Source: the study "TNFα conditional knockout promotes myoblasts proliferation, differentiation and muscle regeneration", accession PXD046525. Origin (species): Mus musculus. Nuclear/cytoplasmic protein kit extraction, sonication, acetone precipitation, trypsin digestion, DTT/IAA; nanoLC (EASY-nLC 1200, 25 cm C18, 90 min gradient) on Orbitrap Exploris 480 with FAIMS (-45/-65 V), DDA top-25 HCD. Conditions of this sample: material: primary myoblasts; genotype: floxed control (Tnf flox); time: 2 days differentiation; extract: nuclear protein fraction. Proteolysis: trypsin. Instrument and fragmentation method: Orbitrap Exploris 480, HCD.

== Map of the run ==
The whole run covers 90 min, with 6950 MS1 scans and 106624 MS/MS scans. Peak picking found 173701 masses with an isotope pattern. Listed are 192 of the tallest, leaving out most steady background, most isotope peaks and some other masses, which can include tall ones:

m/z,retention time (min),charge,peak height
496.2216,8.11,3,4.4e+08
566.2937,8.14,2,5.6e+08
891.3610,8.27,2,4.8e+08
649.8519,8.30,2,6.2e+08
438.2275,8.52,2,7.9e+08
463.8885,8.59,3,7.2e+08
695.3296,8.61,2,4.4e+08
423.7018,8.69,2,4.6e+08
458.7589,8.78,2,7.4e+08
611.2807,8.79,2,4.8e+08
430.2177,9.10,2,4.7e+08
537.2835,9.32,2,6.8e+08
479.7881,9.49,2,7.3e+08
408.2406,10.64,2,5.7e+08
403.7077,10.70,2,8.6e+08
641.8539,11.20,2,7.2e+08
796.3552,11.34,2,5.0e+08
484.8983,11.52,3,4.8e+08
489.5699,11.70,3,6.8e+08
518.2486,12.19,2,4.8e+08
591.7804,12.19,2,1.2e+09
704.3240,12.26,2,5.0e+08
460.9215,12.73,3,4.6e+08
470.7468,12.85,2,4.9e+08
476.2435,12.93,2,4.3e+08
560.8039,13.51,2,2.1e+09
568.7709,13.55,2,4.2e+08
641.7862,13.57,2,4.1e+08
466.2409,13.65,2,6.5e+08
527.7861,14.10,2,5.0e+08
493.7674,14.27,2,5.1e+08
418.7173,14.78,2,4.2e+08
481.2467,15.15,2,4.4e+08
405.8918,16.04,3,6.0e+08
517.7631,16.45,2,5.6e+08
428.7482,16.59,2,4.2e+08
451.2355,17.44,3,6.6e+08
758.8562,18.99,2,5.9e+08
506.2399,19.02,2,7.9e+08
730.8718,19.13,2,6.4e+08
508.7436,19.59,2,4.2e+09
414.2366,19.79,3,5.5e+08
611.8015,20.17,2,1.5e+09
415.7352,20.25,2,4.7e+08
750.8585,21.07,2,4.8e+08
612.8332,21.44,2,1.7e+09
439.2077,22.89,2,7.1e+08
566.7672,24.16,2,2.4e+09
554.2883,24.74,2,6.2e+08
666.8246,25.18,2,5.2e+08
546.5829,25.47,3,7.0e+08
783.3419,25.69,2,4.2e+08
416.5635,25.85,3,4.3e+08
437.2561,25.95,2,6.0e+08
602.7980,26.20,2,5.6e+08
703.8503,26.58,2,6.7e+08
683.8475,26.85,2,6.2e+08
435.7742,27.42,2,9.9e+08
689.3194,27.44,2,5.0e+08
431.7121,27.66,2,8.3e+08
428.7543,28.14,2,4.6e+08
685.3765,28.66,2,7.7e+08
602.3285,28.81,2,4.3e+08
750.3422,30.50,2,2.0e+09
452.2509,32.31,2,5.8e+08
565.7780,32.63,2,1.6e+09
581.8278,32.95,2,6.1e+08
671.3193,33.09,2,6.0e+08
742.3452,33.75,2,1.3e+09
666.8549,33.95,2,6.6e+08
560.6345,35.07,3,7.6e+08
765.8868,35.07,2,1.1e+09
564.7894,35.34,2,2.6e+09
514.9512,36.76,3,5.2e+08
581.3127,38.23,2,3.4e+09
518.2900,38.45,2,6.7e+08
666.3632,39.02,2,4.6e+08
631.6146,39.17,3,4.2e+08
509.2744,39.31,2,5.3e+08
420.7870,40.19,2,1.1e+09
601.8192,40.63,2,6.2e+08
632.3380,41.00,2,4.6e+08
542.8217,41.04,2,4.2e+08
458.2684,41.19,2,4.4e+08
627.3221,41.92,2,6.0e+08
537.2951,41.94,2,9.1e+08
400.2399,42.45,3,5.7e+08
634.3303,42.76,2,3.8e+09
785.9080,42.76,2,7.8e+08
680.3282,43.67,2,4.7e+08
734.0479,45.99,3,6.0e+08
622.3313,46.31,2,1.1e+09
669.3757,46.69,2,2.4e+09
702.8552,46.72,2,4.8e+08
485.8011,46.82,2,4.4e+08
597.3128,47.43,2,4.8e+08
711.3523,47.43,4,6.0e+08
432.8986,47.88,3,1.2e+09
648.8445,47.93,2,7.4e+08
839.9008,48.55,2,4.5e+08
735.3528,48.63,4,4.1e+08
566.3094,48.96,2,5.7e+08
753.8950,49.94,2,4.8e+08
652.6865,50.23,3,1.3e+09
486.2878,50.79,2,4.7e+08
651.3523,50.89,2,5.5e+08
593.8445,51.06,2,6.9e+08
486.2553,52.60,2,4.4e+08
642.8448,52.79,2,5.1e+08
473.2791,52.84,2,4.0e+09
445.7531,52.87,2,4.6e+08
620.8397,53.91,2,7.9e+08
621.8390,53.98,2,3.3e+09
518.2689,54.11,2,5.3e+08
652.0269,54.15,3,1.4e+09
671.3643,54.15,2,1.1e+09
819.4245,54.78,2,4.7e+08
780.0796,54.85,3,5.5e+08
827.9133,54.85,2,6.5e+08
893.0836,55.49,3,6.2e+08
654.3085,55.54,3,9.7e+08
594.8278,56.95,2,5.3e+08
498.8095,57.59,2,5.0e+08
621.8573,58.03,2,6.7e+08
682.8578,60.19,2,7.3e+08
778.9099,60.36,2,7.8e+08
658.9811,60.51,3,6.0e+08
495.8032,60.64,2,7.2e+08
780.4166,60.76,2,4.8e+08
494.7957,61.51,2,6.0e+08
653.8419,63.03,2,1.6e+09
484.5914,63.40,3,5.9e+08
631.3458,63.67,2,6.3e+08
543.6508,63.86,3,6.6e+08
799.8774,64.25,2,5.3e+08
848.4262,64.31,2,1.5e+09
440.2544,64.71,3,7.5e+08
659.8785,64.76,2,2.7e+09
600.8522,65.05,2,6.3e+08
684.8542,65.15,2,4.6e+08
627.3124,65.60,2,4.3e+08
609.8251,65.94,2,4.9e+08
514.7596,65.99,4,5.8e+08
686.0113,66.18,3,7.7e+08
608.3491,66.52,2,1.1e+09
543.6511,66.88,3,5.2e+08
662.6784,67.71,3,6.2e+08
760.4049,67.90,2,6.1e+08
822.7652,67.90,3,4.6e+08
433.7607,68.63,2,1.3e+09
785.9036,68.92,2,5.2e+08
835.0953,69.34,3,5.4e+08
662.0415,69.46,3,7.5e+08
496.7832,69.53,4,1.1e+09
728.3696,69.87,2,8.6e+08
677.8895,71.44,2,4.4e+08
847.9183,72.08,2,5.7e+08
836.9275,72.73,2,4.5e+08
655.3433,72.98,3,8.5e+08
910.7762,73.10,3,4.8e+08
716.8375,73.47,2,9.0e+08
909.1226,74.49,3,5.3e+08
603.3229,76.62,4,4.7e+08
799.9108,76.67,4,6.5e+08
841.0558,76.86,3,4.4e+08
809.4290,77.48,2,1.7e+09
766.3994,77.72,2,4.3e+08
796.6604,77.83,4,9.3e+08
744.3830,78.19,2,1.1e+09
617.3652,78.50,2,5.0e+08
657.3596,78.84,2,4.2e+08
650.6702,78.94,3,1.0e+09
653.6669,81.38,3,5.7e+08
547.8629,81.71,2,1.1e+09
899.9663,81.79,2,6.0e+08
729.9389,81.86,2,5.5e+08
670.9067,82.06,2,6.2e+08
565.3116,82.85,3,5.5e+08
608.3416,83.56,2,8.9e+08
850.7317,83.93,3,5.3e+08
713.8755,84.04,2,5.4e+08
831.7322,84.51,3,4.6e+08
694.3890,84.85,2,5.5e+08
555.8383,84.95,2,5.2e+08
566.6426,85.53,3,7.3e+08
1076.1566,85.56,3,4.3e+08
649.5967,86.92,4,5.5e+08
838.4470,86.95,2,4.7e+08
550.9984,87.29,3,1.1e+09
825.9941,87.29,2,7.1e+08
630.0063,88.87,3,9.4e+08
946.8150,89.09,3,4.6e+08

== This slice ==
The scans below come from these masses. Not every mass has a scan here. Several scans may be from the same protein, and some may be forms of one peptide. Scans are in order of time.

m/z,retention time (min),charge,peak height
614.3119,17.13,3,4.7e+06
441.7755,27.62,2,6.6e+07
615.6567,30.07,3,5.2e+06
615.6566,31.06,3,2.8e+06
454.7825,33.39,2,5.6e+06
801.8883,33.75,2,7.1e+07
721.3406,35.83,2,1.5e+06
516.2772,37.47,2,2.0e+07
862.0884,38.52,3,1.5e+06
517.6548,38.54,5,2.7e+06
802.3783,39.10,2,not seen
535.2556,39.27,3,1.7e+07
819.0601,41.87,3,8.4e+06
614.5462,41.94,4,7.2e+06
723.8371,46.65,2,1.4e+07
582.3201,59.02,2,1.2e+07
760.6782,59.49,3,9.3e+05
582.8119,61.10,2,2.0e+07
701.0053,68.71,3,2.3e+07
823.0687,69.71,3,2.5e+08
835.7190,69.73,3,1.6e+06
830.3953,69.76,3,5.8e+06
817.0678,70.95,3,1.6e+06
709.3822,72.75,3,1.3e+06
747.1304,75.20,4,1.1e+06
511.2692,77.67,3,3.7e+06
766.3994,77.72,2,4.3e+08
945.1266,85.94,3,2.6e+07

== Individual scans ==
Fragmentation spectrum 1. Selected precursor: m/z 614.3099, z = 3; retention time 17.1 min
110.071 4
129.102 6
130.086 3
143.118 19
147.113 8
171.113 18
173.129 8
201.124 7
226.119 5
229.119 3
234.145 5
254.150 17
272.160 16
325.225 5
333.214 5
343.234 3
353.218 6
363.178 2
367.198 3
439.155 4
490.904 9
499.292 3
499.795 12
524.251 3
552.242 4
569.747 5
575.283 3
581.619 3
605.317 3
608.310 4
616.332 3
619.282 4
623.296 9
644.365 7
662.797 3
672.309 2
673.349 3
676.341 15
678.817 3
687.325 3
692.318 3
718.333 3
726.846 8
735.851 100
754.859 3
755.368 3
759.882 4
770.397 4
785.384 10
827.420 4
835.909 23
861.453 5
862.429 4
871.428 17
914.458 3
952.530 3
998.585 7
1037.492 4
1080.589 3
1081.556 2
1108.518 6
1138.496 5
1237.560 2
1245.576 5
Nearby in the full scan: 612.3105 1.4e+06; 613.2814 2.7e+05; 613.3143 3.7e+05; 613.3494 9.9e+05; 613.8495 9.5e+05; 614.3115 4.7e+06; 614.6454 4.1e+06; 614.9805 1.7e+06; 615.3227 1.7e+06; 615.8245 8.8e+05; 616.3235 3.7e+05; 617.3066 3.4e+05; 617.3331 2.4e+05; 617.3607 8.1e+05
Suggested sequence: no reliable match

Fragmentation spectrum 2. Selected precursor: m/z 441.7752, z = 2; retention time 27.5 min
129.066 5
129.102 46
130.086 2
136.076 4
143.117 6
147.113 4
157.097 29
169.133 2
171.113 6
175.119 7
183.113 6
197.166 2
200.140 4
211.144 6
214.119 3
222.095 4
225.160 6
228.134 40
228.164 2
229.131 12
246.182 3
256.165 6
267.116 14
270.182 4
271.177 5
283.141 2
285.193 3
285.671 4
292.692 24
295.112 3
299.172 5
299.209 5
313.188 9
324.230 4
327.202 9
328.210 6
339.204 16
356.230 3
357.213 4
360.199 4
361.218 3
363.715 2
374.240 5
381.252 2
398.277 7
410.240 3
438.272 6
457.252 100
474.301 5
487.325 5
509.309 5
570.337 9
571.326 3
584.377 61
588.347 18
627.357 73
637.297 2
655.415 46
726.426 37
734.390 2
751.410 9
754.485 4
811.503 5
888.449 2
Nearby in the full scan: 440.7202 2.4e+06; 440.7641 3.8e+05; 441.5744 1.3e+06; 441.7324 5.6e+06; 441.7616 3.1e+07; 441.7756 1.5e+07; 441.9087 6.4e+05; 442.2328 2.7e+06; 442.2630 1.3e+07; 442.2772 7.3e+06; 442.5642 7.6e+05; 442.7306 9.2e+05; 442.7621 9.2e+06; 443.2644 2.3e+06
Suggested sequence: AGVAPLQVK (almost certain, 99%)
Interpreted peaks: 129.066 = b2; 129.102 = y1-H2O; 130.086 = y1-NH3; 147.113 = y1; 200.140 = a3; 228.134 = b3; 246.182 = y2; 271.177 = a4; 292.692 = y5++; 299.172 = b4; 328.210 = y6++; 339.204 = PLQ internal; 356.230 = y3-H2O; 357.213 = y3-NH3; 374.240 = y3; 381.252 = VAPL internal; 410.240 = APLQ internal; 438.272 = PLQV internal; 487.325 = y4; 509.309 = b6; 584.377 = y5; 655.415 = y6; 754.485 = y7; 811.503 = y8
Another precursor seems to contribute: GVVGLPGQR [z=2] - 157.097 = b2; 175.119 = y1; 256.165 = b3; 313.188 = b4; 360.199 = y3; 457.252 = y4; 570.337 = y5; 627.357 = y6; 726.426 = y7

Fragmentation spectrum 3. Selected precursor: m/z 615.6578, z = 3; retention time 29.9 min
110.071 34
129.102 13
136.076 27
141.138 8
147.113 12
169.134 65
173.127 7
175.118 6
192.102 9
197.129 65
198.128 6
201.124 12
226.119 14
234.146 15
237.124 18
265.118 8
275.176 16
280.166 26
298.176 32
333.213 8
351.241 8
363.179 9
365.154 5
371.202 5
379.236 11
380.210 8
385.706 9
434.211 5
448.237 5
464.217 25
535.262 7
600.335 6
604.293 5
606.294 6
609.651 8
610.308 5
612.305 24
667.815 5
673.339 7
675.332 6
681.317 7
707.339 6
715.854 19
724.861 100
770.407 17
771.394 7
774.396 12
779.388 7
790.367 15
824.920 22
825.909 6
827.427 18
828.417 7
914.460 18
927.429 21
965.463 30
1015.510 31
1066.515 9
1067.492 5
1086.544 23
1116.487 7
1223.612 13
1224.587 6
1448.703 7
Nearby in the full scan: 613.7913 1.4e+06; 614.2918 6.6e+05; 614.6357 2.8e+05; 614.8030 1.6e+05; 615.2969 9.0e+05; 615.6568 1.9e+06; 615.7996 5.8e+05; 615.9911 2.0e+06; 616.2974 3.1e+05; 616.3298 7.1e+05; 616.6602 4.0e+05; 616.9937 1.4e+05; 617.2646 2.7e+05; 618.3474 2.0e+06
Suggested sequence: [Delta:H(2)C(2)]-VATVPQHATSGPGPADVSK (more likely than not, 75%)
Interpreted peaks: 110.071 = Imm-H; 129.102 = y1-H2O; 147.113 = y1; 169.134 = a2; 173.127 = TV-CO internal; 197.129 = b2; 201.124 = TV internal; 226.119 = PQ internal; 234.146 = y2; 280.166 = b3-H2O; 298.176 = b3; 333.213 = y3; 363.179 = PQH internal; 371.202 = b7-H2O++; 379.236 = b4-H2O; 380.210 = b7++; 385.706 = y8++; 448.237 = y4; 535.262 = y12-NH3++; 609.651 = precursor-H2O+++; 612.305 = y13++; 667.815 = y14-NH3++; 715.854 = y15-H2O++; 724.861 = y15++; 770.407 = y8; 774.396 = y16++; 824.920 = y17++; 827.427 = y9; 914.460 = y10; 1015.510 = y11; 1086.544 = y12; 1223.612 = y13; 1448.703 = y15

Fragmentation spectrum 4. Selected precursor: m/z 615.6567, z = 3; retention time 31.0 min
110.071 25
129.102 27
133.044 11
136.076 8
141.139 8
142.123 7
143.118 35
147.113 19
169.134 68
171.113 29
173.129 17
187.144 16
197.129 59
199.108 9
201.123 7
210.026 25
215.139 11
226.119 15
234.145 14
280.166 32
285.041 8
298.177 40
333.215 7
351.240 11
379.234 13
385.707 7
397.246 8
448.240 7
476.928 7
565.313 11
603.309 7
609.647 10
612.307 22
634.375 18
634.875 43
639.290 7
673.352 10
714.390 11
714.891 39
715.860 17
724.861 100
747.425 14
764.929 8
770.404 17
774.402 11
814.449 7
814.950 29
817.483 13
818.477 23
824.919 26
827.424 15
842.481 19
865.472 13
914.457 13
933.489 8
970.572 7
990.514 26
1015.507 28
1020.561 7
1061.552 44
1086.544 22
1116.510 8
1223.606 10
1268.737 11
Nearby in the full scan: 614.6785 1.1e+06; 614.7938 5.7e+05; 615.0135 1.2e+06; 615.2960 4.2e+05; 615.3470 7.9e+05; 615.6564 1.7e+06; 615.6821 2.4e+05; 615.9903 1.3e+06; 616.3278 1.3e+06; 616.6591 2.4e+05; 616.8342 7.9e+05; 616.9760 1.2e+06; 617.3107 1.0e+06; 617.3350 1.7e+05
Suggested sequence: [Delta:H(2)C(2)]-VATVPQHATSGPGPADVSK (more likely than not, 80%)
Interpreted peaks: 110.071 = Imm-H; 129.102 = y1-H2O; 147.113 = y1; 169.134 = a2; 173.129 = TV-CO internal; 197.129 = b2; 201.123 = TV internal; 226.119 = PQ internal; 234.145 = y2; 280.166 = b3-H2O; 298.177 = b3; 333.215 = y3; 379.234 = b4-H2O; 385.707 = y8++; 397.246 = b4; 448.240 = y4; 609.647 = precursor-H2O+++; 612.307 = y13++; 673.352 = y7; 715.860 = y15-H2O++; 724.861 = y15++; 770.404 = y8; 774.402 = y16++; 824.919 = y17++; 827.424 = y9; 914.457 = y10; 1015.507 = y11; 1086.544 = y12; 1223.606 = y13

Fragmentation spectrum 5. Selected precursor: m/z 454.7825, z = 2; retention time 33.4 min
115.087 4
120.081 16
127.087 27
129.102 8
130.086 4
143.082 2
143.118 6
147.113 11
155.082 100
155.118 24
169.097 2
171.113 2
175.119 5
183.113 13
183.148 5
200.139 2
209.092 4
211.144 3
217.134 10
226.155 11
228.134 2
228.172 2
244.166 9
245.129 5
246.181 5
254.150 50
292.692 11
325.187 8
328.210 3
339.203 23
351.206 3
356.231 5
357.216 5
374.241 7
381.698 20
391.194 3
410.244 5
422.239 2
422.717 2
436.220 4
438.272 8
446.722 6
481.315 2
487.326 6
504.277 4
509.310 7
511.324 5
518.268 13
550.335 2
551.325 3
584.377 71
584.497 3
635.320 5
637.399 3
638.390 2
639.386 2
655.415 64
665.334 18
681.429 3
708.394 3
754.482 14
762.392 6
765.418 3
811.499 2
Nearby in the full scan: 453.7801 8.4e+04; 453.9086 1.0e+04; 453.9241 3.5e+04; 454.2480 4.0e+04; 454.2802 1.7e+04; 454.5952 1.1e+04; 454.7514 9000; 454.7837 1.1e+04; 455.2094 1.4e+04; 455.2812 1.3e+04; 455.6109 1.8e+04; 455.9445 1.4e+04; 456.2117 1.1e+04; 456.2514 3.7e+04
Compared with scan 2, this peptide measures about 26.01 Da heavier. The peaks in common include scan 2's y3, y4, y5, y5++, y6, y6++, y7 and y8. Shifted by that mass: that scan's b2 to 155.082, b3 to 254.150, b4 to 325.187.
Suggested sequence: [Delta:H(2)C(2)]-AGVAPLQVK (highly likely, 90%)
Interpreted peaks: 127.087 = a2; 129.102 = y1-H2O; 130.086 = y1-NH3; 143.118 = VA-CO internal; 147.113 = y1; 155.082 = b2; 169.097 = AP internal; 171.113 = VA internal; 183.148 = PL-CO internal; 200.139 = QV-CO internal; 211.144 = PL internal; 226.155 = a3; 228.134 = QV internal; 228.172 = y2-H2O; 244.166 = y4++; 246.181 = y2; 254.150 = b3; 292.692 = y5++; 325.187 = b4; 328.210 = y6++; 339.203 = PLQ internal; 356.231 = y3-H2O; 357.216 = y3-NH3; 374.241 = y3; 422.239 = b5; 438.272 = PLQV internal; 487.326 = y4; 584.377 = y5; 638.390 = y6-NH3; 655.415 = y6; 754.482 = y7; 811.499 = y8

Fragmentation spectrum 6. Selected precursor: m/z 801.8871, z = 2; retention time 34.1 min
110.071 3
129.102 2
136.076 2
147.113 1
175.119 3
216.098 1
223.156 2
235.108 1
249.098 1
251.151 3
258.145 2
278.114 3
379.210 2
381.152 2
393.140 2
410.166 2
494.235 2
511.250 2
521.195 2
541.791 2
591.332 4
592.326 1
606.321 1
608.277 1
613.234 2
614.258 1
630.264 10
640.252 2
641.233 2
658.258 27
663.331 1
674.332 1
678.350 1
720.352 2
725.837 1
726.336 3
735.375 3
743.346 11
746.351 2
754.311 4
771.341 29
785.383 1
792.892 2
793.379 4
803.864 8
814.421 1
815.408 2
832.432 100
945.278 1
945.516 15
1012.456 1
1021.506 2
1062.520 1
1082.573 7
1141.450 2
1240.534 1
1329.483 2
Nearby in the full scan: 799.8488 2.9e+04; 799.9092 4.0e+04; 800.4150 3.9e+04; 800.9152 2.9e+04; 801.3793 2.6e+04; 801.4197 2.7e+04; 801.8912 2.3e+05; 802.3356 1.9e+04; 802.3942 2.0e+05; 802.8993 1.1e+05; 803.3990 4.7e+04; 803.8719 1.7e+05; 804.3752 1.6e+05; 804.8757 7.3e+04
Suggested sequence: YNDQHIPGSPFTAR (almost certain, 99%)
Interpreted peaks: 110.071 = Imm-H; 136.076 = Imm-Y; 175.119 = y1; 223.156 = HI-CO internal; 251.151 = HI internal; 278.114 = b2; 379.210 = QHI internal; 381.152 = DQH internal; 393.140 = b3; 494.235 = DQHI internal; 521.195 = b4; 541.791 = y10++; 591.332 = y5; 630.264 = a5; 640.252 = b5-H2O; 641.233 = b5-NH3; 658.258 = b5; 663.331 = y12++; 678.350 = y6; 720.352 = y13++; 735.375 = y7; 743.346 = a6; 754.311 = b6-NH3; 771.341 = b6; 792.892 = precursor-H2O++; 793.379 = precursor-NH3++; 814.421 = y8-H2O; 815.408 = y8-NH3; 832.432 = y8; 945.516 = y9; 1012.456 = b9; 1082.573 = y10

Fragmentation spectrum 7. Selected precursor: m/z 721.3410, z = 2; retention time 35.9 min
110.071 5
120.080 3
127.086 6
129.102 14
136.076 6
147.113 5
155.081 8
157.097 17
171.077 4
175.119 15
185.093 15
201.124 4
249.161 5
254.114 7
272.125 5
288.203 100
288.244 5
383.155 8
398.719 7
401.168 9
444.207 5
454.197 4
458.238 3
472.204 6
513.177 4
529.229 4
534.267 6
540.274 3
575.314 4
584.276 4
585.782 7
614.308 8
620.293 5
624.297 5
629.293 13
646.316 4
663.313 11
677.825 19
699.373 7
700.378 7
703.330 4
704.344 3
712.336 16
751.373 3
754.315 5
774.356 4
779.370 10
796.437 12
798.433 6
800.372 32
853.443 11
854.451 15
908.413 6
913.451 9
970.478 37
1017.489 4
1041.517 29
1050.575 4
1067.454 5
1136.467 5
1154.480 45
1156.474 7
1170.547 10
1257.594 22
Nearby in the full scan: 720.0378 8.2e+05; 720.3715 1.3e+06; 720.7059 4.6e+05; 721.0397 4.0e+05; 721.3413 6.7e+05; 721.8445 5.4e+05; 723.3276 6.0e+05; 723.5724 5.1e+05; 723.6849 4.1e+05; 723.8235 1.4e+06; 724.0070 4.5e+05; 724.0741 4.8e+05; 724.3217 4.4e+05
Suggested sequence: SPSEAGLHEMDIR (almost certain, 99%)
Interpreted peaks: 110.071 = Imm-H; 157.097 = a2; 175.119 = y1; 185.093 = b2; 254.114 = b3-H2O; 272.125 = b3; 288.203 = y2; 383.155 = b4-H2O; 401.168 = b4; 444.207 = a5; 454.197 = b5-H2O; 472.204 = b5; 513.177 = HEMD internal; 529.229 = b6; 534.267 = y4; 585.782 = y10++; 620.293 = y11-H2O++; 624.297 = b7-H2O; 629.293 = y11++; 663.313 = y5; 677.825 = y12++; 712.336 = precursor-H2O++; 751.373 = a8; 779.370 = b8; 800.372 = y6; 908.413 = b9; 913.451 = y7; 970.478 = y8; 1041.517 = y9; 1136.467 = b11-H2O; 1154.480 = b11; 1257.594 = y11

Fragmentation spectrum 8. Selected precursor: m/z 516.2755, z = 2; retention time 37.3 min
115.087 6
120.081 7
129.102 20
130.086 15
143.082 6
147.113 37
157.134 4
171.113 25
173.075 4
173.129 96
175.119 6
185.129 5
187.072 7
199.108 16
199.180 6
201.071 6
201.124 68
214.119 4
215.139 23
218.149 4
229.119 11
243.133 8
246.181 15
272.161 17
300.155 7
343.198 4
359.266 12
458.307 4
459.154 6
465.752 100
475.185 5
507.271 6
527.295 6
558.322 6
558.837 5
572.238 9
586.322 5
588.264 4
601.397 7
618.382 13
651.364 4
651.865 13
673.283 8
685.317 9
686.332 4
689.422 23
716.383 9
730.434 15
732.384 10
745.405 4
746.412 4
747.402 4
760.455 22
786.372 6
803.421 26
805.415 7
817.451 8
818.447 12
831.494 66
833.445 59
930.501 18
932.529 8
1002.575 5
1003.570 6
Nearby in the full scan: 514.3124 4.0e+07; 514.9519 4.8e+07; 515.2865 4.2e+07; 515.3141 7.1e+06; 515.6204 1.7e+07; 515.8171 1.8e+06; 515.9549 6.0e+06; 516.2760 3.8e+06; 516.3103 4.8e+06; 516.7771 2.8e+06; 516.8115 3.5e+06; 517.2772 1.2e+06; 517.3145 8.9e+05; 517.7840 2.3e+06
Suggested sequence: TPCEEILVK (almost certain, 99%)
Interpreted peaks: 129.102 = y1-H2O; 130.086 = y1-NH3; 147.113 = y1; 171.113 = a2; 199.108 = b2; 246.181 = y2; 359.266 = y3; 459.154 = PCEE internal; 465.752 = y8++; 475.185 = CEEI internal; 507.271 = precursor-H2O++; 572.238 = PCEEI internal; 601.397 = y5; 673.283 = b6; 730.434 = y6; 786.372 = b7; 833.445 = y7; 930.501 = y8

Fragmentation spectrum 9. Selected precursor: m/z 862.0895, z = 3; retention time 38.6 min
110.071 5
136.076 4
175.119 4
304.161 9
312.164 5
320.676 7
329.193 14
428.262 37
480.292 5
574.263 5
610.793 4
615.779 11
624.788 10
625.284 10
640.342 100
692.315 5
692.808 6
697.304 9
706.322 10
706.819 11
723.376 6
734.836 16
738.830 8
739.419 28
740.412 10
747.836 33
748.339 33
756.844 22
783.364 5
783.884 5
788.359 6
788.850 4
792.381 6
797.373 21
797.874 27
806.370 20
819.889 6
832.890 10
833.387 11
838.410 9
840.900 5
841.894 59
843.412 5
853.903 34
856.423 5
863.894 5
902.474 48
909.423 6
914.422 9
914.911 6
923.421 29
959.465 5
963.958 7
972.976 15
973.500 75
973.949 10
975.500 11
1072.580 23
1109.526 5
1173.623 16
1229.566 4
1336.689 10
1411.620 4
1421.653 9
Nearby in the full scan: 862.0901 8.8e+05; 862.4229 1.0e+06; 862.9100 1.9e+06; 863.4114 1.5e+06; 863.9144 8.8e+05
Suggested sequence: KTHIQDN[Deamidated]HDGTYTVAYVPDVPGR (highly likely, 95%)
Interpreted peaks: 110.071 = Imm-H; 136.076 = Imm-Y; 175.119 = y1; 312.164 = y3-NH3; 320.676 = y6++; 329.193 = y3; 428.262 = y4; 480.292 = b4; 574.263 = b10++; 615.779 = b11-H2O++; 624.788 = b11++; 625.284 = b11++ isotope; 640.342 = y6; 697.304 = b12-H2O++; 706.322 = b12++; 706.819 = b12++ isotope; 723.376 = b6; 739.419 = y7; 747.836 = b13-H2O++; 748.339 = b13-NH3++; 756.844 = b13++; 797.373 = b14-H2O++; 797.874 = b14-NH3++; 806.370 = b14++; 832.890 = b15-H2O++; 833.387 = b15-NH3++; 838.410 = b7; 841.894 = b15++; 856.423 = precursor-NH3+++; 902.474 = y8; 914.422 = b16-H2O++; 914.911 = b16-NH3++; 923.421 = b16++; 963.958 = b17-H2O++; 972.976 = b17++; 973.500 = y9; 1072.580 = y10; 1109.526 = y20++; 1173.623 = y11; 1336.689 = y12; 1411.620 = b12

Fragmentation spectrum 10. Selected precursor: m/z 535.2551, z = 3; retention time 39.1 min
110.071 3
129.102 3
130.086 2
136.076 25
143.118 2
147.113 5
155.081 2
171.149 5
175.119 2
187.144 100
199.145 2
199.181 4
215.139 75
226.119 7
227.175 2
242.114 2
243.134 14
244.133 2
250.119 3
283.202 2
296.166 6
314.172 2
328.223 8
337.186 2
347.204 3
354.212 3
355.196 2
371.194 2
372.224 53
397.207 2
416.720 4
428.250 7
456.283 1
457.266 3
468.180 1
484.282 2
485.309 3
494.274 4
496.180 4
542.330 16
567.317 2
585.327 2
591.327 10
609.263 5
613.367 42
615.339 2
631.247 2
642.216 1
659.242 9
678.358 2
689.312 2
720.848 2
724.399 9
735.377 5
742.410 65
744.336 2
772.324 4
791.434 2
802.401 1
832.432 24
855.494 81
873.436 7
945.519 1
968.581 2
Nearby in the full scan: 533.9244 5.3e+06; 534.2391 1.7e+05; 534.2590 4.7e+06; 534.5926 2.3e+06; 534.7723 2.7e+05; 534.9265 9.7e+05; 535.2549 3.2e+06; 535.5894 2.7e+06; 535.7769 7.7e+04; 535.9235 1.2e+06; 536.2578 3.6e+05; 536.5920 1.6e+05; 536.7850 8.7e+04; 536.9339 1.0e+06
Against scan 6, this peptide measures about 0.98 Da heavier. The peaks in common include scan 6's y1, y5, y6, y7, y8 and y9. Shifted by that mass, divided by the ion's charge: scan 6's b5 to 659.242, b6 to 772.324, y13++ to 720.848.
Suggested sequence: YN[Deamidated]DQHIPGSPFTAR (highly likely, 95%)
Interpreted peaks: 110.071 = Imm-H; 136.076 = Imm-Y; 175.119 = y1; 296.166 = y5++; 347.204 = y3; 416.720 = y8++; 494.274 = y4; 591.327 = y5; 631.247 = a5; 642.216 = b5-NH3; 659.242 = b5; 678.358 = y6; 720.848 = y13++; 735.377 = y7; 744.336 = a6; 772.324 = b6; 832.432 = y8; 945.519 = y9

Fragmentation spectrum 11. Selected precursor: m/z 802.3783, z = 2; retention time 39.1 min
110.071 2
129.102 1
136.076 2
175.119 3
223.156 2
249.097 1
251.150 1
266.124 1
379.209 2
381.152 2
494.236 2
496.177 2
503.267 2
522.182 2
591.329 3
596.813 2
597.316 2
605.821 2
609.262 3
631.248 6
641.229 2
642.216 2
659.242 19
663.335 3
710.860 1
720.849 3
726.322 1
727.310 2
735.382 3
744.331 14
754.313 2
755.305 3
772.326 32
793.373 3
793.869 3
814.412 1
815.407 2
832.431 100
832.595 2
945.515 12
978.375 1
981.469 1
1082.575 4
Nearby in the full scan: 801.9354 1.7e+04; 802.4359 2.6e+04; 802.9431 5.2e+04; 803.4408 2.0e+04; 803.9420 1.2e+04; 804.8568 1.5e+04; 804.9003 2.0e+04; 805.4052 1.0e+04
Same neutral mass as scan 10, in a different charge state and at about the same time. Shared peaks include that scan's b5, b6, y1, y5, y7, y8, y9 and y13++.
Suggested sequence: YN[Deamidated]DQHIPGSPFTAR (almost certain, 99%)
Interpreted peaks: 110.071 = Imm-H; 136.076 = Imm-Y; 175.119 = y1; 223.156 = HI-CO internal; 251.150 = HI internal; 266.124 = QH internal; 379.209 = QHI internal; 381.152 = DQH internal; 494.236 = DQHI internal; 496.177 = N[Deamidated]DQH internal; 522.182 = b4; 591.329 = y5; 596.813 = y11-H2O++; 597.316 = y11-H2O++ isotope; 605.821 = y11++; 631.248 = a5; 641.229 = b5-H2O; 642.216 = b5-NH3; 659.242 = b5; 663.335 = y12++; 720.849 = y13++; 735.382 = y7; 744.331 = a6; 754.313 = b6-H2O; 755.305 = b6-NH3; 772.326 = b6; 793.373 = precursor-H2O++; 793.869 = precursor-NH3++; 815.407 = y8-NH3; 832.431 = y8; 945.515 = y9; 1082.575 = y10

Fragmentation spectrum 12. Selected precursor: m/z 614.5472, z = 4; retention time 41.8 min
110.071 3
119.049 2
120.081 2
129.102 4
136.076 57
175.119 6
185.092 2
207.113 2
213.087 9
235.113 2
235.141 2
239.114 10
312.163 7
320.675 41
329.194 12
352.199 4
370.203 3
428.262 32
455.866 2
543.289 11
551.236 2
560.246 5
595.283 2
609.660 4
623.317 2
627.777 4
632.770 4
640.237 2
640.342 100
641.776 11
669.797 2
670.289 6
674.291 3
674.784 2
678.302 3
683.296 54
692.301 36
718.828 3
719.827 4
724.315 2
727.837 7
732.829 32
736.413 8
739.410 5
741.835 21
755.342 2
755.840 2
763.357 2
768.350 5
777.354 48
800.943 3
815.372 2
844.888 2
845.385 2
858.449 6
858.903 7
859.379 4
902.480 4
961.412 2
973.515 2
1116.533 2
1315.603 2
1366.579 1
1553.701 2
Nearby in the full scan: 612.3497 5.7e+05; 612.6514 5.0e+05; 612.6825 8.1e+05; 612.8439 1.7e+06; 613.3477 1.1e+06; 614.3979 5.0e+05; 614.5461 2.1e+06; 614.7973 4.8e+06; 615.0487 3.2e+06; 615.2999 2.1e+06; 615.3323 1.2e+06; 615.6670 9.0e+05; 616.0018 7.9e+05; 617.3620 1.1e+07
Against scan 9, the neutral mass is about 129.09 Da lighter. Recurring here: that scan's y1, y3, y4, y6, y6++, y7, y8 and y9. Shifted by that mass, divided by the ion's charge: that scan's b11++ to 560.246 (b10++ here), b12++ to 641.776 (b11++ here), b13++ to 692.301 (b12++ here), b14++ to 741.835 (b13++ here), b15++ to 777.354 (b14++ here).
Suggested sequence: THIQDNHDGTYTVAYVPDVPGR (almost certain, 99%)
Interpreted peaks: 110.071 = Imm-H; 136.076 = Imm-Y; 175.119 = y1; 185.092 = PD-CO internal; 213.087 = PD internal; 239.114 = b2; 320.675 = y6++; 329.194 = y3; 352.199 = b3; 428.262 = y4; 543.289 = y5; 551.236 = b10-H2O++; 560.246 = b10++; 595.283 = b5; 623.317 = y6-NH3; 632.770 = b11-H2O++; 640.342 = y6; 641.776 = b11++; 683.296 = b12-H2O++; 692.301 = b12++; 732.829 = b13-H2O++; 739.410 = y7; 741.835 = b13++; 768.350 = b14-H2O++; 777.354 = b14++; 902.480 = y8; 961.412 = b8; 973.515 = y9; 1366.579 = b12-NH3; 1553.701 = b14

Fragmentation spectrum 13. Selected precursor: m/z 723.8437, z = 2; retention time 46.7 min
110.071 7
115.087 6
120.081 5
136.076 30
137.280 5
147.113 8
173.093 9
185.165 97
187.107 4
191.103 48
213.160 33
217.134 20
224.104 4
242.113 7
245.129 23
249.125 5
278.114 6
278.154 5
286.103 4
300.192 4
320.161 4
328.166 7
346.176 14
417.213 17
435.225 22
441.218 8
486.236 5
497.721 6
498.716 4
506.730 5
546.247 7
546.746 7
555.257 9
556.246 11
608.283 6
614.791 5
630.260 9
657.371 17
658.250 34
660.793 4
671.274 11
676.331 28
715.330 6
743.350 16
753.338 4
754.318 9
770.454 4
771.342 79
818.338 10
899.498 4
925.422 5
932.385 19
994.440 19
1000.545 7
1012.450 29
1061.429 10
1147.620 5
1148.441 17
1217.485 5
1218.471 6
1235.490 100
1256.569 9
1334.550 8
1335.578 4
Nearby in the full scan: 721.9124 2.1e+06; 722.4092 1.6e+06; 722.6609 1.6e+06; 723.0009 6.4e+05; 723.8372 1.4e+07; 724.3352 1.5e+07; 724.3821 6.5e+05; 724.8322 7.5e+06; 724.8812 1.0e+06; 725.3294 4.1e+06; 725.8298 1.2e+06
Against scan 6, this peptide measures about 156.09 Da lighter. Shared peaks include that scan's b2, b6 and b9. Moved by the same mass: scan 6's y8 to 676.331 (y7 here).
Suggested sequence: YNDQHIPGSPFTA (highly likely, 90%)
Interpreted peaks: 110.071 = Imm-H; 120.081 = Imm-F; 136.076 = Imm-Y; 173.093 = y2-H2O; 191.103 = y2; 217.134 = PF-CO internal; 224.104 = PGS-H2O internal; 242.113 = PGS internal; 245.129 = PF internal; 249.125 = FT internal; 278.114 = b2; 320.161 = y3-H2O; 328.166 = PFT-H2O internal; 346.176 = PFT internal; 417.213 = y4-H2O; 435.225 = y4; 486.236 = PGSPF internal; 497.721 = b9-H2O++; 506.730 = b9++; 546.247 = b10-H2O++; 546.746 = b10-NH3++; 555.257 = b10++; 676.331 = y7; 715.330 = precursor-NH3++; 743.350 = a6; 753.338 = b6-H2O; 754.318 = b6-NH3; 771.342 = b6; 925.422 = b8; 994.440 = b9-H2O; 1012.450 = b9; 1256.569 = b11

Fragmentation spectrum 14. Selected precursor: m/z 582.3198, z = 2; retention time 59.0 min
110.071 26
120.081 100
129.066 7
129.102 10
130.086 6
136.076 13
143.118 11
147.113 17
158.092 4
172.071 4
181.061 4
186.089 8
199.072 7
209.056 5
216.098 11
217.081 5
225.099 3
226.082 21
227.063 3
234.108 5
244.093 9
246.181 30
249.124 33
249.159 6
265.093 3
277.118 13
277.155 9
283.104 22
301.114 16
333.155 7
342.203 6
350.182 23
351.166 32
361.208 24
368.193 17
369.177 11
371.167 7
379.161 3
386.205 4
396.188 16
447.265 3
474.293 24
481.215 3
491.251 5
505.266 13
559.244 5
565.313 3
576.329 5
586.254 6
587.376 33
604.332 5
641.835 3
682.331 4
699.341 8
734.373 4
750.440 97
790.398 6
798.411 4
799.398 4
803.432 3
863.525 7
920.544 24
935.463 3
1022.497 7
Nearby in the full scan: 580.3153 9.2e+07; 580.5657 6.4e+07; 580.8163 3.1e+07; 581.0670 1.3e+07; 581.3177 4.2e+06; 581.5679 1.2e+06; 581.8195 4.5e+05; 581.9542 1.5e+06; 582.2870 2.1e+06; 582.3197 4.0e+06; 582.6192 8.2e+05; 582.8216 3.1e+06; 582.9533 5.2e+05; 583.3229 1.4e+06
Suggested sequence: ENGIYLIDVK (almost certain, 99%)
Interpreted peaks: 129.102 = y1-H2O; 130.086 = y1-NH3; 136.076 = Imm-Y; 147.113 = y1; 172.071 = NG internal; 216.098 = a2; 226.082 = b2-H2O; 244.093 = b2; 246.181 = y2; 249.159 = IY-CO internal; 277.155 = IY internal; 283.104 = b3-H2O; 301.114 = b3; 342.203 = LID internal; 361.208 = y3; 396.188 = b4-H2O; 474.293 = y4; 505.266 = YLID internal; 587.376 = y5; 750.440 = y6; 803.432 = b7; 863.525 = y7; 920.544 = y8

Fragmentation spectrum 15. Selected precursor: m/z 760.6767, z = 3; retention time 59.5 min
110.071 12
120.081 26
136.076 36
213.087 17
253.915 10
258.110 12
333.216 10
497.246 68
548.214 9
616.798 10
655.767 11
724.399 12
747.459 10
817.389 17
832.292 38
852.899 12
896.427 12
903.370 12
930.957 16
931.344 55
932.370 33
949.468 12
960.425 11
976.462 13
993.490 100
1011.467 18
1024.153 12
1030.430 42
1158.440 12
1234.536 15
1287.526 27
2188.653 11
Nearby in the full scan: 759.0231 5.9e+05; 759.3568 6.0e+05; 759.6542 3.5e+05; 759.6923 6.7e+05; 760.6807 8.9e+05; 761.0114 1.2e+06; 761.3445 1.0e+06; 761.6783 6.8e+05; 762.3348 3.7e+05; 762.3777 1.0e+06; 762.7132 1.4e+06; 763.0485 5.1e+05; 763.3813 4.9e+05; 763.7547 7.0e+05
Suggested sequence: none found

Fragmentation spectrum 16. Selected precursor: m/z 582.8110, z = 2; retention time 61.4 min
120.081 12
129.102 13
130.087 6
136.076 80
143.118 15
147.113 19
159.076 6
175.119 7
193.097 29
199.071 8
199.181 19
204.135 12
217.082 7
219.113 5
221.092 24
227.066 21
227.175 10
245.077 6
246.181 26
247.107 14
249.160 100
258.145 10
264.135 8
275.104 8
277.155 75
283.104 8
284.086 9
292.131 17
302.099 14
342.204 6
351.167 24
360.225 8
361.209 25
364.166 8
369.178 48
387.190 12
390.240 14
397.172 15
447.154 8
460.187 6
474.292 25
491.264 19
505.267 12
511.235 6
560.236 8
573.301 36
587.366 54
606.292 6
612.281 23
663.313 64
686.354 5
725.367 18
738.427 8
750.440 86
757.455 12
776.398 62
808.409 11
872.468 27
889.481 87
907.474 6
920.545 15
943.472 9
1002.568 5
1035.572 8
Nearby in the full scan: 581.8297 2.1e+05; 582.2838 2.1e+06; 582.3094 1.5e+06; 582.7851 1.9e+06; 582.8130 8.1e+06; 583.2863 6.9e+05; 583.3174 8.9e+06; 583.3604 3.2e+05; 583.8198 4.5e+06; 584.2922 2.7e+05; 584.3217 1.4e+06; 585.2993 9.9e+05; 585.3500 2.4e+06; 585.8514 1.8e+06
Relative to scan 14, the neutral mass is about 0.98 Da heavier. Shared peaks include scan 14's y1, y2, y3, y4, y6 and y8. Shifted by that mass: that scan's b2 to 245.077, b3 to 302.099.
Suggested sequence: EN[Deamidated]GIYLIDVK (almost certain, 99%)
Interpreted peaks: 129.102 = y1-H2O; 130.087 = y1-NH3; 136.076 = Imm-Y; 147.113 = y1; 217.082 = a2; 227.066 = b2-H2O; 245.077 = b2; 246.181 = y2; 284.086 = b3-H2O; 302.099 = b3; 342.204 = LID internal; 361.209 = y3; 390.240 = IYL internal; 397.172 = b4-H2O; 474.292 = y4; 505.267 = YLID internal; 560.236 = b5-H2O; 750.440 = y6; 920.545 = y8; 1035.572 = y9

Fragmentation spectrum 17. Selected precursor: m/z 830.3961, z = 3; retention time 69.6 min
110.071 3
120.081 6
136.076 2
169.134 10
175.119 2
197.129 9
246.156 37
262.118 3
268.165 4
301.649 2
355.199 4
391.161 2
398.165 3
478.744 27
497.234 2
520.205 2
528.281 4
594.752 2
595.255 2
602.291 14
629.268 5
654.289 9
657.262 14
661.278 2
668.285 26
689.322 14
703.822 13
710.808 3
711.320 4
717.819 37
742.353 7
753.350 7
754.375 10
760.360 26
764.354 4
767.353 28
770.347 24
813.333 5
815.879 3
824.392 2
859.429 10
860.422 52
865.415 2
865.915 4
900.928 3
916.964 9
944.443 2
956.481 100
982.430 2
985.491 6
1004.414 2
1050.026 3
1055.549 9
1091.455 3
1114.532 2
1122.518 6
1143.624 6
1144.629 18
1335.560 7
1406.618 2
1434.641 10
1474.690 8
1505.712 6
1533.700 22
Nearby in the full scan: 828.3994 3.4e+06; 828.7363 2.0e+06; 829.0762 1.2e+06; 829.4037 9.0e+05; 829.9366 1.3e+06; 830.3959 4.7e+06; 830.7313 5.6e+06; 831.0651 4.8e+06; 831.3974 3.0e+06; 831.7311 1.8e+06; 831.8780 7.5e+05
Suggested sequence: FNEEHIPDSPFVVPVASPSGDAR, carrying a sodium ion in place of a proton (+21.982 Da) at an undetermined site (highly likely, 90%)
Interpreted peaks: 110.071 = Imm-H; 120.081 = Imm-F; 169.134 = VP-CO internal; 175.119 = y1; 197.129 = VP internal; 246.156 = y2; 262.118 = b2; 268.165 = PVA internal; 301.649 = y6++; 355.199 = PVAS internal; 391.161 = b3; 478.744 = y10++; 520.205 = b4; 528.281 = y11++; 594.752 = b10++; 595.255 = b10++ isotope; 602.291 = y6; 629.268 = a5; 657.262 = b5; 668.285 = b11++; 689.322 = y7; 717.819 = b12++; 742.353 = y8-H2O; 760.360 = y8; 767.353 = b13++; 770.347 = b6; 815.879 = b14++; 824.392 = precursor-H2O+++; 859.429 = y9; 860.422 = y17++; 865.415 = b15++; 865.915 = b15++ isotope; 900.928 = b16++; 916.964 = y18++; 944.443 = b17++; 956.481 = y10; 985.491 = y19++; 1004.414 = b8; 1055.549 = y11; 1114.532 = y21++; 1122.518 = b21++; 1335.560 = b11; 1434.641 = b12; 1505.712 = a13; 1533.700 = b13

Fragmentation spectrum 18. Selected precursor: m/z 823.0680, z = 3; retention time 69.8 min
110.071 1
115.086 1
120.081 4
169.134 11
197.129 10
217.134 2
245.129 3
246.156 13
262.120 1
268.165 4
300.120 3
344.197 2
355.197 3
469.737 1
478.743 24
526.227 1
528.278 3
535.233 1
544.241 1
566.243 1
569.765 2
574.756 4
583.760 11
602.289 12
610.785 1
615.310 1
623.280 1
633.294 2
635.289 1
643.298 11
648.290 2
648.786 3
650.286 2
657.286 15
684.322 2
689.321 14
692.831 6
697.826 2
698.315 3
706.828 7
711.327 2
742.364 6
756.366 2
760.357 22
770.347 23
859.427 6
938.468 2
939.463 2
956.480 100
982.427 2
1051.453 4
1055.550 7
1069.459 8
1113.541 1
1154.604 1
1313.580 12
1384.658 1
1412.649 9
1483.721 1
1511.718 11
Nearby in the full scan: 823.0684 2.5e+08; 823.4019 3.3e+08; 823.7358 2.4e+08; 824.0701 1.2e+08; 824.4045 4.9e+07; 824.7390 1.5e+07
Compared with scan 17, the neutral mass is about 21.98 Da lighter. Shared peaks include scan 17's y6, y7, y8, y9, y10, y10++, y11 and y11++. Moved by the same mass, divided by the ion's charge: that scan's b8 to 982.427, b10++ to 583.760, b11 to 1313.580, b12 to 1412.649, b12++ to 706.828.
Suggested sequence: FNEEHIPDSPFVVPVASPSGDAR (almost certain, 99%)
Interpreted peaks: 110.071 = Imm-H; 120.081 = Imm-F; 169.134 = VP-CO internal; 197.129 = VP internal; 217.134 = PF-CO internal; 245.129 = PF internal; 246.156 = y2; 262.120 = b2; 268.165 = PVA internal; 300.120 = PDS internal; 344.197 = PFV internal; 355.197 = PVAS internal; 469.737 = y10-H2O++; 478.743 = y10++; 526.227 = b9-H2O++; 528.278 = y11++; 535.233 = b9++; 544.241 = PDSPF internal; 574.756 = b10-H2O++; 583.760 = b10++; 602.289 = y6; 648.290 = b11-H2O++; 648.786 = b11-NH3++; 689.321 = y7; 697.826 = b12-H2O++; 698.315 = b12-NH3++; 706.828 = b12++; 756.366 = b13++; 760.357 = y8; 770.347 = b6; 859.427 = y9; 938.468 = y10-H2O; 939.463 = y10-H2O isotope; 956.480 = y10; 982.427 = b8; 1051.453 = b9-H2O; 1055.550 = y11; 1069.459 = b9; 1313.580 = b11; 1384.658 = a12; 1412.649 = b12; 1483.721 = a13; 1511.718 = b13

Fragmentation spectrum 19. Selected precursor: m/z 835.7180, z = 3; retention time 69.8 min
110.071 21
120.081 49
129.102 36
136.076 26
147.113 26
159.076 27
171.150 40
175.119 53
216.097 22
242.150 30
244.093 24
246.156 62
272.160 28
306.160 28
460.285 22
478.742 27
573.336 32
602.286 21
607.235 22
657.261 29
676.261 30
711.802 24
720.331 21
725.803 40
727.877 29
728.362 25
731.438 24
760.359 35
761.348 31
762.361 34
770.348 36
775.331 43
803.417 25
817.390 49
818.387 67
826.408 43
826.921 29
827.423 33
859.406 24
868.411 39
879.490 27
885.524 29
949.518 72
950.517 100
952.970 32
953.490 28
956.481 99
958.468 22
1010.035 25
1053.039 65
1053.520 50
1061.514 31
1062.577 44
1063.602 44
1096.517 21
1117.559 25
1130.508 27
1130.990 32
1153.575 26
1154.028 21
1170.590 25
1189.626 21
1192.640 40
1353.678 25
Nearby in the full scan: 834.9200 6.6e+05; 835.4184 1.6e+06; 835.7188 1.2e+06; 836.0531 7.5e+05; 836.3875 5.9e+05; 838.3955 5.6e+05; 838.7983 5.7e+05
Suggested sequence: FNEEHIPDSPFVVPVASPSGDAR with a calcium ion in place of two protons (+37.947 Da); the site is not settled (about even, 40%)
Interpreted peaks: 110.071 = Imm-H; 120.081 = Imm-F; 175.119 = y1; 244.093 = GDA internal; 246.156 = y2; 478.742 = y10++; 602.286 = y6; 657.261 = b5; 676.261 = b11++; 725.803 = b12++; 760.359 = y8; 770.348 = b6; 775.331 = b13++; 859.406 = y17-H2O++; 868.411 = y17++; 956.481 = y10; 1130.508 = b21++

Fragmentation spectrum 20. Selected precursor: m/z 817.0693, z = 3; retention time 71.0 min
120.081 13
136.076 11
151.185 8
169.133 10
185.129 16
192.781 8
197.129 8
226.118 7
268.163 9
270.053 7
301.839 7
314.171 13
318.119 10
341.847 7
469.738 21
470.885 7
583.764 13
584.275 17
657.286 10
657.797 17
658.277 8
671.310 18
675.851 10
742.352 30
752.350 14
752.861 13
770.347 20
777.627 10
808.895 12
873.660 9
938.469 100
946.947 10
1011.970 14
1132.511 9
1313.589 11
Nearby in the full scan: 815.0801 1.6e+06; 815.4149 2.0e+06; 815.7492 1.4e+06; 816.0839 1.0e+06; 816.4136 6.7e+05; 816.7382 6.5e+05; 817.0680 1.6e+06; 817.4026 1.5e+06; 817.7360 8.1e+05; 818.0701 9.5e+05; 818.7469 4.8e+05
Suggested sequence: FNEEHIPDSPFVVPVASPS[Dehydrated]GDAR (less likely, 20%); FNEEHIPDSPFVVPVASPSGD[Dehydrated]AR (less likely, 15%)
Interpreted peaks, taking the likeliest candidate: 120.081 = Imm-F; 169.133 = VP-CO internal; 197.129 = VP internal; 268.163 = PVA internal; 469.738 = y10++; 583.764 = b10++; 584.275 = y6; 657.286 = b11++; 671.310 = y7; 742.352 = y8; 752.350 = b6-H2O; 770.347 = b6; 938.469 = y10; 1313.589 = b11

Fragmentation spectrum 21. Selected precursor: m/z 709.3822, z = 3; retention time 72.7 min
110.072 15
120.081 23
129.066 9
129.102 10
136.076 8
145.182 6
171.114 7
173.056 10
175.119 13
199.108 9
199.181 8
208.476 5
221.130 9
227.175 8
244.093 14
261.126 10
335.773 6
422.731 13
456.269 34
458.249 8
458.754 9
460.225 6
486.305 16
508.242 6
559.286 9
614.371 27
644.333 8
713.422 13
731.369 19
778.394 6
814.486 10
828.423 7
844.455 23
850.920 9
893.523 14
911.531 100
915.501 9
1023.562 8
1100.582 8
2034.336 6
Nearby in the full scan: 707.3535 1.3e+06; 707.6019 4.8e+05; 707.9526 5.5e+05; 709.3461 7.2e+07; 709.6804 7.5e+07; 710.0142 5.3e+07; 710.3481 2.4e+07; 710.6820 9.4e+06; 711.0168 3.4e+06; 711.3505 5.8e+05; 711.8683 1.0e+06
Suggested sequence: SPFQVTALAGDQPTVQTPLR (almost certain, 99%)
Interpreted peaks: 120.081 = Imm-F; 129.066 = AG internal; 171.114 = PT-CO internal; 173.056 = GD internal; 175.119 = y1; 199.108 = PT internal; 244.093 = DQ internal; 456.269 = y8++; 460.225 = b4; 486.305 = y4; 559.286 = b5; 614.371 = y5; 713.422 = y6; 731.369 = b7; 814.486 = y7; 844.455 = b8; 893.523 = y8-H2O; 911.531 = y8; 915.501 = b9

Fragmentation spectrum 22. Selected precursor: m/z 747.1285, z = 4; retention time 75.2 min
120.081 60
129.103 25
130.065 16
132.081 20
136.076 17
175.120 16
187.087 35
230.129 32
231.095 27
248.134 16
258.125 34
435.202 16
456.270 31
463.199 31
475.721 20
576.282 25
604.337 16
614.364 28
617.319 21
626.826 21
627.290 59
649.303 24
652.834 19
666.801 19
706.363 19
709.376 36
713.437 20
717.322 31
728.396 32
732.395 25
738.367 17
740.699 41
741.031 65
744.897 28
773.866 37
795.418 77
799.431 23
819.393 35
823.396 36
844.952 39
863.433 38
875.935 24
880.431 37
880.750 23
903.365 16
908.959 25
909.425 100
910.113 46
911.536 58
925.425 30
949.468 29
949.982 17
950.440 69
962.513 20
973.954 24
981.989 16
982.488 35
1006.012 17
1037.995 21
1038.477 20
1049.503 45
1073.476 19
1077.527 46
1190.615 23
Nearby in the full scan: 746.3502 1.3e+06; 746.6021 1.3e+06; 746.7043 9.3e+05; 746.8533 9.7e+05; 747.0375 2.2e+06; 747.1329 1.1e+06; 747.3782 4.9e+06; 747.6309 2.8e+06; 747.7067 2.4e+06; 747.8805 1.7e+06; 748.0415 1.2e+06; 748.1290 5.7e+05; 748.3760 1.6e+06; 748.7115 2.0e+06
Suggested sequence: FGGEHVPNSPFQVTALAGDQPTVQTPLR with a sodium ion in place of a proton (+21.982 Da) (unlocalised) (about even, 40%)
Interpreted peaks: 120.081 = Imm-F; 175.120 = y1; 187.087 = b2-H2O; 456.270 = y8++; 614.364 = y5; 617.319 = y11++; 627.290 = b6; 649.303 = b12++; 652.834 = y12++; 709.376 = y13++; 713.437 = y6; 744.897 = y14++; 795.418 = y15++; 844.952 = y16++; 911.536 = y8; 925.425 = b9; 973.954 = b19++; 1037.995 = b20++

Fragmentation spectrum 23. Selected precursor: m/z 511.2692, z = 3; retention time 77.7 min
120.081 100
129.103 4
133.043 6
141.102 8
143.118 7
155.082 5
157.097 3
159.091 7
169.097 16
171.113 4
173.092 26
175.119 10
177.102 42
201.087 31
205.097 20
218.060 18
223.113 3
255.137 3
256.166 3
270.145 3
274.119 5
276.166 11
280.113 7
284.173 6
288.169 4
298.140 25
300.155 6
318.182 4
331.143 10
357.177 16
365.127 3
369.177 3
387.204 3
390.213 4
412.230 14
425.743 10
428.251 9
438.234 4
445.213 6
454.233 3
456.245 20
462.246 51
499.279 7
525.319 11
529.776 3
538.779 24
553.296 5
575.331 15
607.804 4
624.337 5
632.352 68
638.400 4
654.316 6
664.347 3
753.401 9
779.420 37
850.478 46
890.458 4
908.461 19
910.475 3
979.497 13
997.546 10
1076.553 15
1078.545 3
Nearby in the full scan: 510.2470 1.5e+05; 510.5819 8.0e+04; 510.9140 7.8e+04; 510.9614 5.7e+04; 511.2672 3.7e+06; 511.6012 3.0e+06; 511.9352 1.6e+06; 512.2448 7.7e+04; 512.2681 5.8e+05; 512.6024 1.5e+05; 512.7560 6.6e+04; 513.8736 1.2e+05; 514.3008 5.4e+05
Suggested sequence: AEVGVPAEFGIWTR (almost certain, 99%)
Interpreted peaks: 120.081 = Imm-F; 129.103 = VG-CO internal; 141.102 = PA-CO internal; 143.118 = GI-CO internal; 157.097 = VG internal; 159.091 = Imm-W; 169.097 = PA internal; 171.113 = GI internal; 173.092 = a2; 175.119 = y1; 201.087 = b2; 223.113 = y3-NH3++; 256.166 = VGV internal; 276.166 = y2; 288.169 = y4++; 298.140 = PAE internal; 300.155 = b3; 357.177 = b4; 390.213 = y6++; 428.251 = a5; 438.234 = b5-H2O; 456.245 = b5; 462.246 = y3; 529.776 = y9-H2O++; 538.779 = y9++; 553.296 = b6; 575.331 = y4; 624.337 = b7; 632.352 = y5; 779.420 = y6; 890.458 = y7-H2O; 908.461 = y7; 979.497 = y8; 1076.553 = y9
Another precursor seems to contribute: GFLGC[Carbamidomethyl]FPDIIGAHK [z=3] - 205.097 = b2; 284.173 = y2; 318.182 = b3; 412.230 = y4; 638.400 = y6; 850.478 = y8; 997.546 = y9

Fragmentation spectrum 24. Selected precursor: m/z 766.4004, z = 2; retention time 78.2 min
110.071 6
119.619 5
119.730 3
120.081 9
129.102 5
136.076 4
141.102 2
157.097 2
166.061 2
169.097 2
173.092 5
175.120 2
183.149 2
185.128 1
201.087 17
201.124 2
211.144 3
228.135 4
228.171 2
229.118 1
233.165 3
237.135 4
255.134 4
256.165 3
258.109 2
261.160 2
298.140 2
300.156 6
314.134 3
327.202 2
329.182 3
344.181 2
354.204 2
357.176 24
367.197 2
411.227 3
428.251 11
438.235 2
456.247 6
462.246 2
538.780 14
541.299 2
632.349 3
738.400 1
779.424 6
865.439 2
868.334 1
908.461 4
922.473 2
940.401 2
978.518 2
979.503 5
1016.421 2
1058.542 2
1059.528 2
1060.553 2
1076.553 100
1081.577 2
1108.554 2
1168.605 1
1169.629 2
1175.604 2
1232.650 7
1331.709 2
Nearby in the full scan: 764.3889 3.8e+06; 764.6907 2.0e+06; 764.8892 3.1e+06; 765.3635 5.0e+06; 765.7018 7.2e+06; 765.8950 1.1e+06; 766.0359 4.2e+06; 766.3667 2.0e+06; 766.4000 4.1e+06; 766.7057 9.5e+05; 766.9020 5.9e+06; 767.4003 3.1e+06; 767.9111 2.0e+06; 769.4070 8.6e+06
The same neutral mass as scan 23, in a different charge state. Recurring here: that scan's y1, y3, y5, y6, y7, y8, y9 and y9++.
Suggested sequence: AEVGVPAEFGIWTR (almost certain, 99%)
Interpreted peaks: 120.081 = Imm-F; 129.102 = VG-CO internal; 141.102 = PA-CO internal; 157.097 = VG internal; 169.097 = PA internal; 173.092 = a2; 175.120 = y1; 201.087 = b2; 201.124 = EV-CO internal; 229.118 = EV internal; 256.165 = VGV internal; 298.140 = PAE internal; 300.156 = b3; 329.182 = a4; 357.176 = b4; 428.251 = a5; 438.235 = b5-H2O; 456.247 = b5; 462.246 = y3; 538.780 = y9++; 632.349 = y5; 779.424 = y6; 908.461 = y7; 979.503 = y8; 1058.542 = y9-H2O; 1059.528 = y9-NH3; 1076.553 = y9; 1175.604 = y10; 1232.650 = y11; 1331.709 = y12

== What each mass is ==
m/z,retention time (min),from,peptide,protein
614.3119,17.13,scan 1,unlabelled,-
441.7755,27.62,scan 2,AGVAPLQVK,Flna
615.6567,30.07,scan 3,[Delta:H(2)C(2)]-VATVPQHATSGPGPADVSK (uncertain),"Flna, if the peptide is right"
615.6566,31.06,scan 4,[Delta:H(2)C(2)]-VATVPQHATSGPGPADVSK (uncertain),"Flna, if the peptide is right"
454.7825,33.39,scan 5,[Delta:H(2)C(2)]-AGVAPLQVK,Flna
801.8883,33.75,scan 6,YNDQHIPGSPFTAR,Flna
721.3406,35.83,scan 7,SPSEAGLHEMDIR,Flna
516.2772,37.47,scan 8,TPCEEILVK,Flna
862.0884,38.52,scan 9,KTHIQDN[Deamidated]HDGTYTVAYVPDVPGR,Flna
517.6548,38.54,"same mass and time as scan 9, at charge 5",KTHIQDN[Deamidated]HDGTYTVAYVPDVPGR,Flna
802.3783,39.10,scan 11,YN[Deamidated]DQHIPGSPFTAR,Flna
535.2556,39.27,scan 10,YN[Deamidated]DQHIPGSPFTAR,Flna
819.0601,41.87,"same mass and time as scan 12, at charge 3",THIQDNHDGTYTVAYVPDVPGR,Flna
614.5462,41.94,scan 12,THIQDNHDGTYTVAYVPDVPGR,Flna
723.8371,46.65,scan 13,YNDQHIPGSPFTA,Flna
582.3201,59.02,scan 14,ENGIYLIDVK,Flna
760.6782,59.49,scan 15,unlabelled,-
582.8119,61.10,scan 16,EN[Deamidated]GIYLIDVK,Flna
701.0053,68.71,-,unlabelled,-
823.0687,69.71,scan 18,FNEEHIPDSPFVVPVASPSGDAR,Flna
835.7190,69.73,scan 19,"FNEEHIPDSPFVVPVASPSGDAR plus a calcium ion in place of two protons (+37.947 Da), site not determined (only a guess)","Flna, if the peptide is right"
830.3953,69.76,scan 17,"FNEEHIPDSPFVVPVASPSGDAR, carrying a sodium ion in place of a proton (+21.982 Da) at an undetermined site",Flna
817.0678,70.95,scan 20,FNEEHIPDSPFVVPVASPS[Dehydrated]GDAR (only a guess),"Flna, if the peptide is right"
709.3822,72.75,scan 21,SPFQVTALAGDQPTVQTPLR,Flna
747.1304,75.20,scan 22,FGGEHVPNSPFQVTALAGDQPTVQTPLR with a sodium ion in place of a proton (+21.982 Da) (unlocalised) (only a guess),"Flna, if the peptide is right"
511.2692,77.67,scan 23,AEVGVPAEFGIWTR,Flna
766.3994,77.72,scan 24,AEVGVPAEFGIWTR,Flna
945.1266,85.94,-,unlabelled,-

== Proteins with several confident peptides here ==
- Scans 2, 5, 6, 7, 8, 9, 10, 11, 12, 13, 14, 16, 17, 18, 21, 23 and 24: 11 peptides of Filamin-A (Flna, Q8BTM8). These scans cover residues 1478-1486, 1593-1615, 1734-1753, 1833-1845, 1938-1951, 2251-2264, 2311-2333, 2396-2405 and 2599-2607 of its 2647 residues. Scans 3, 4, 19, 20 and 22 may belong here too.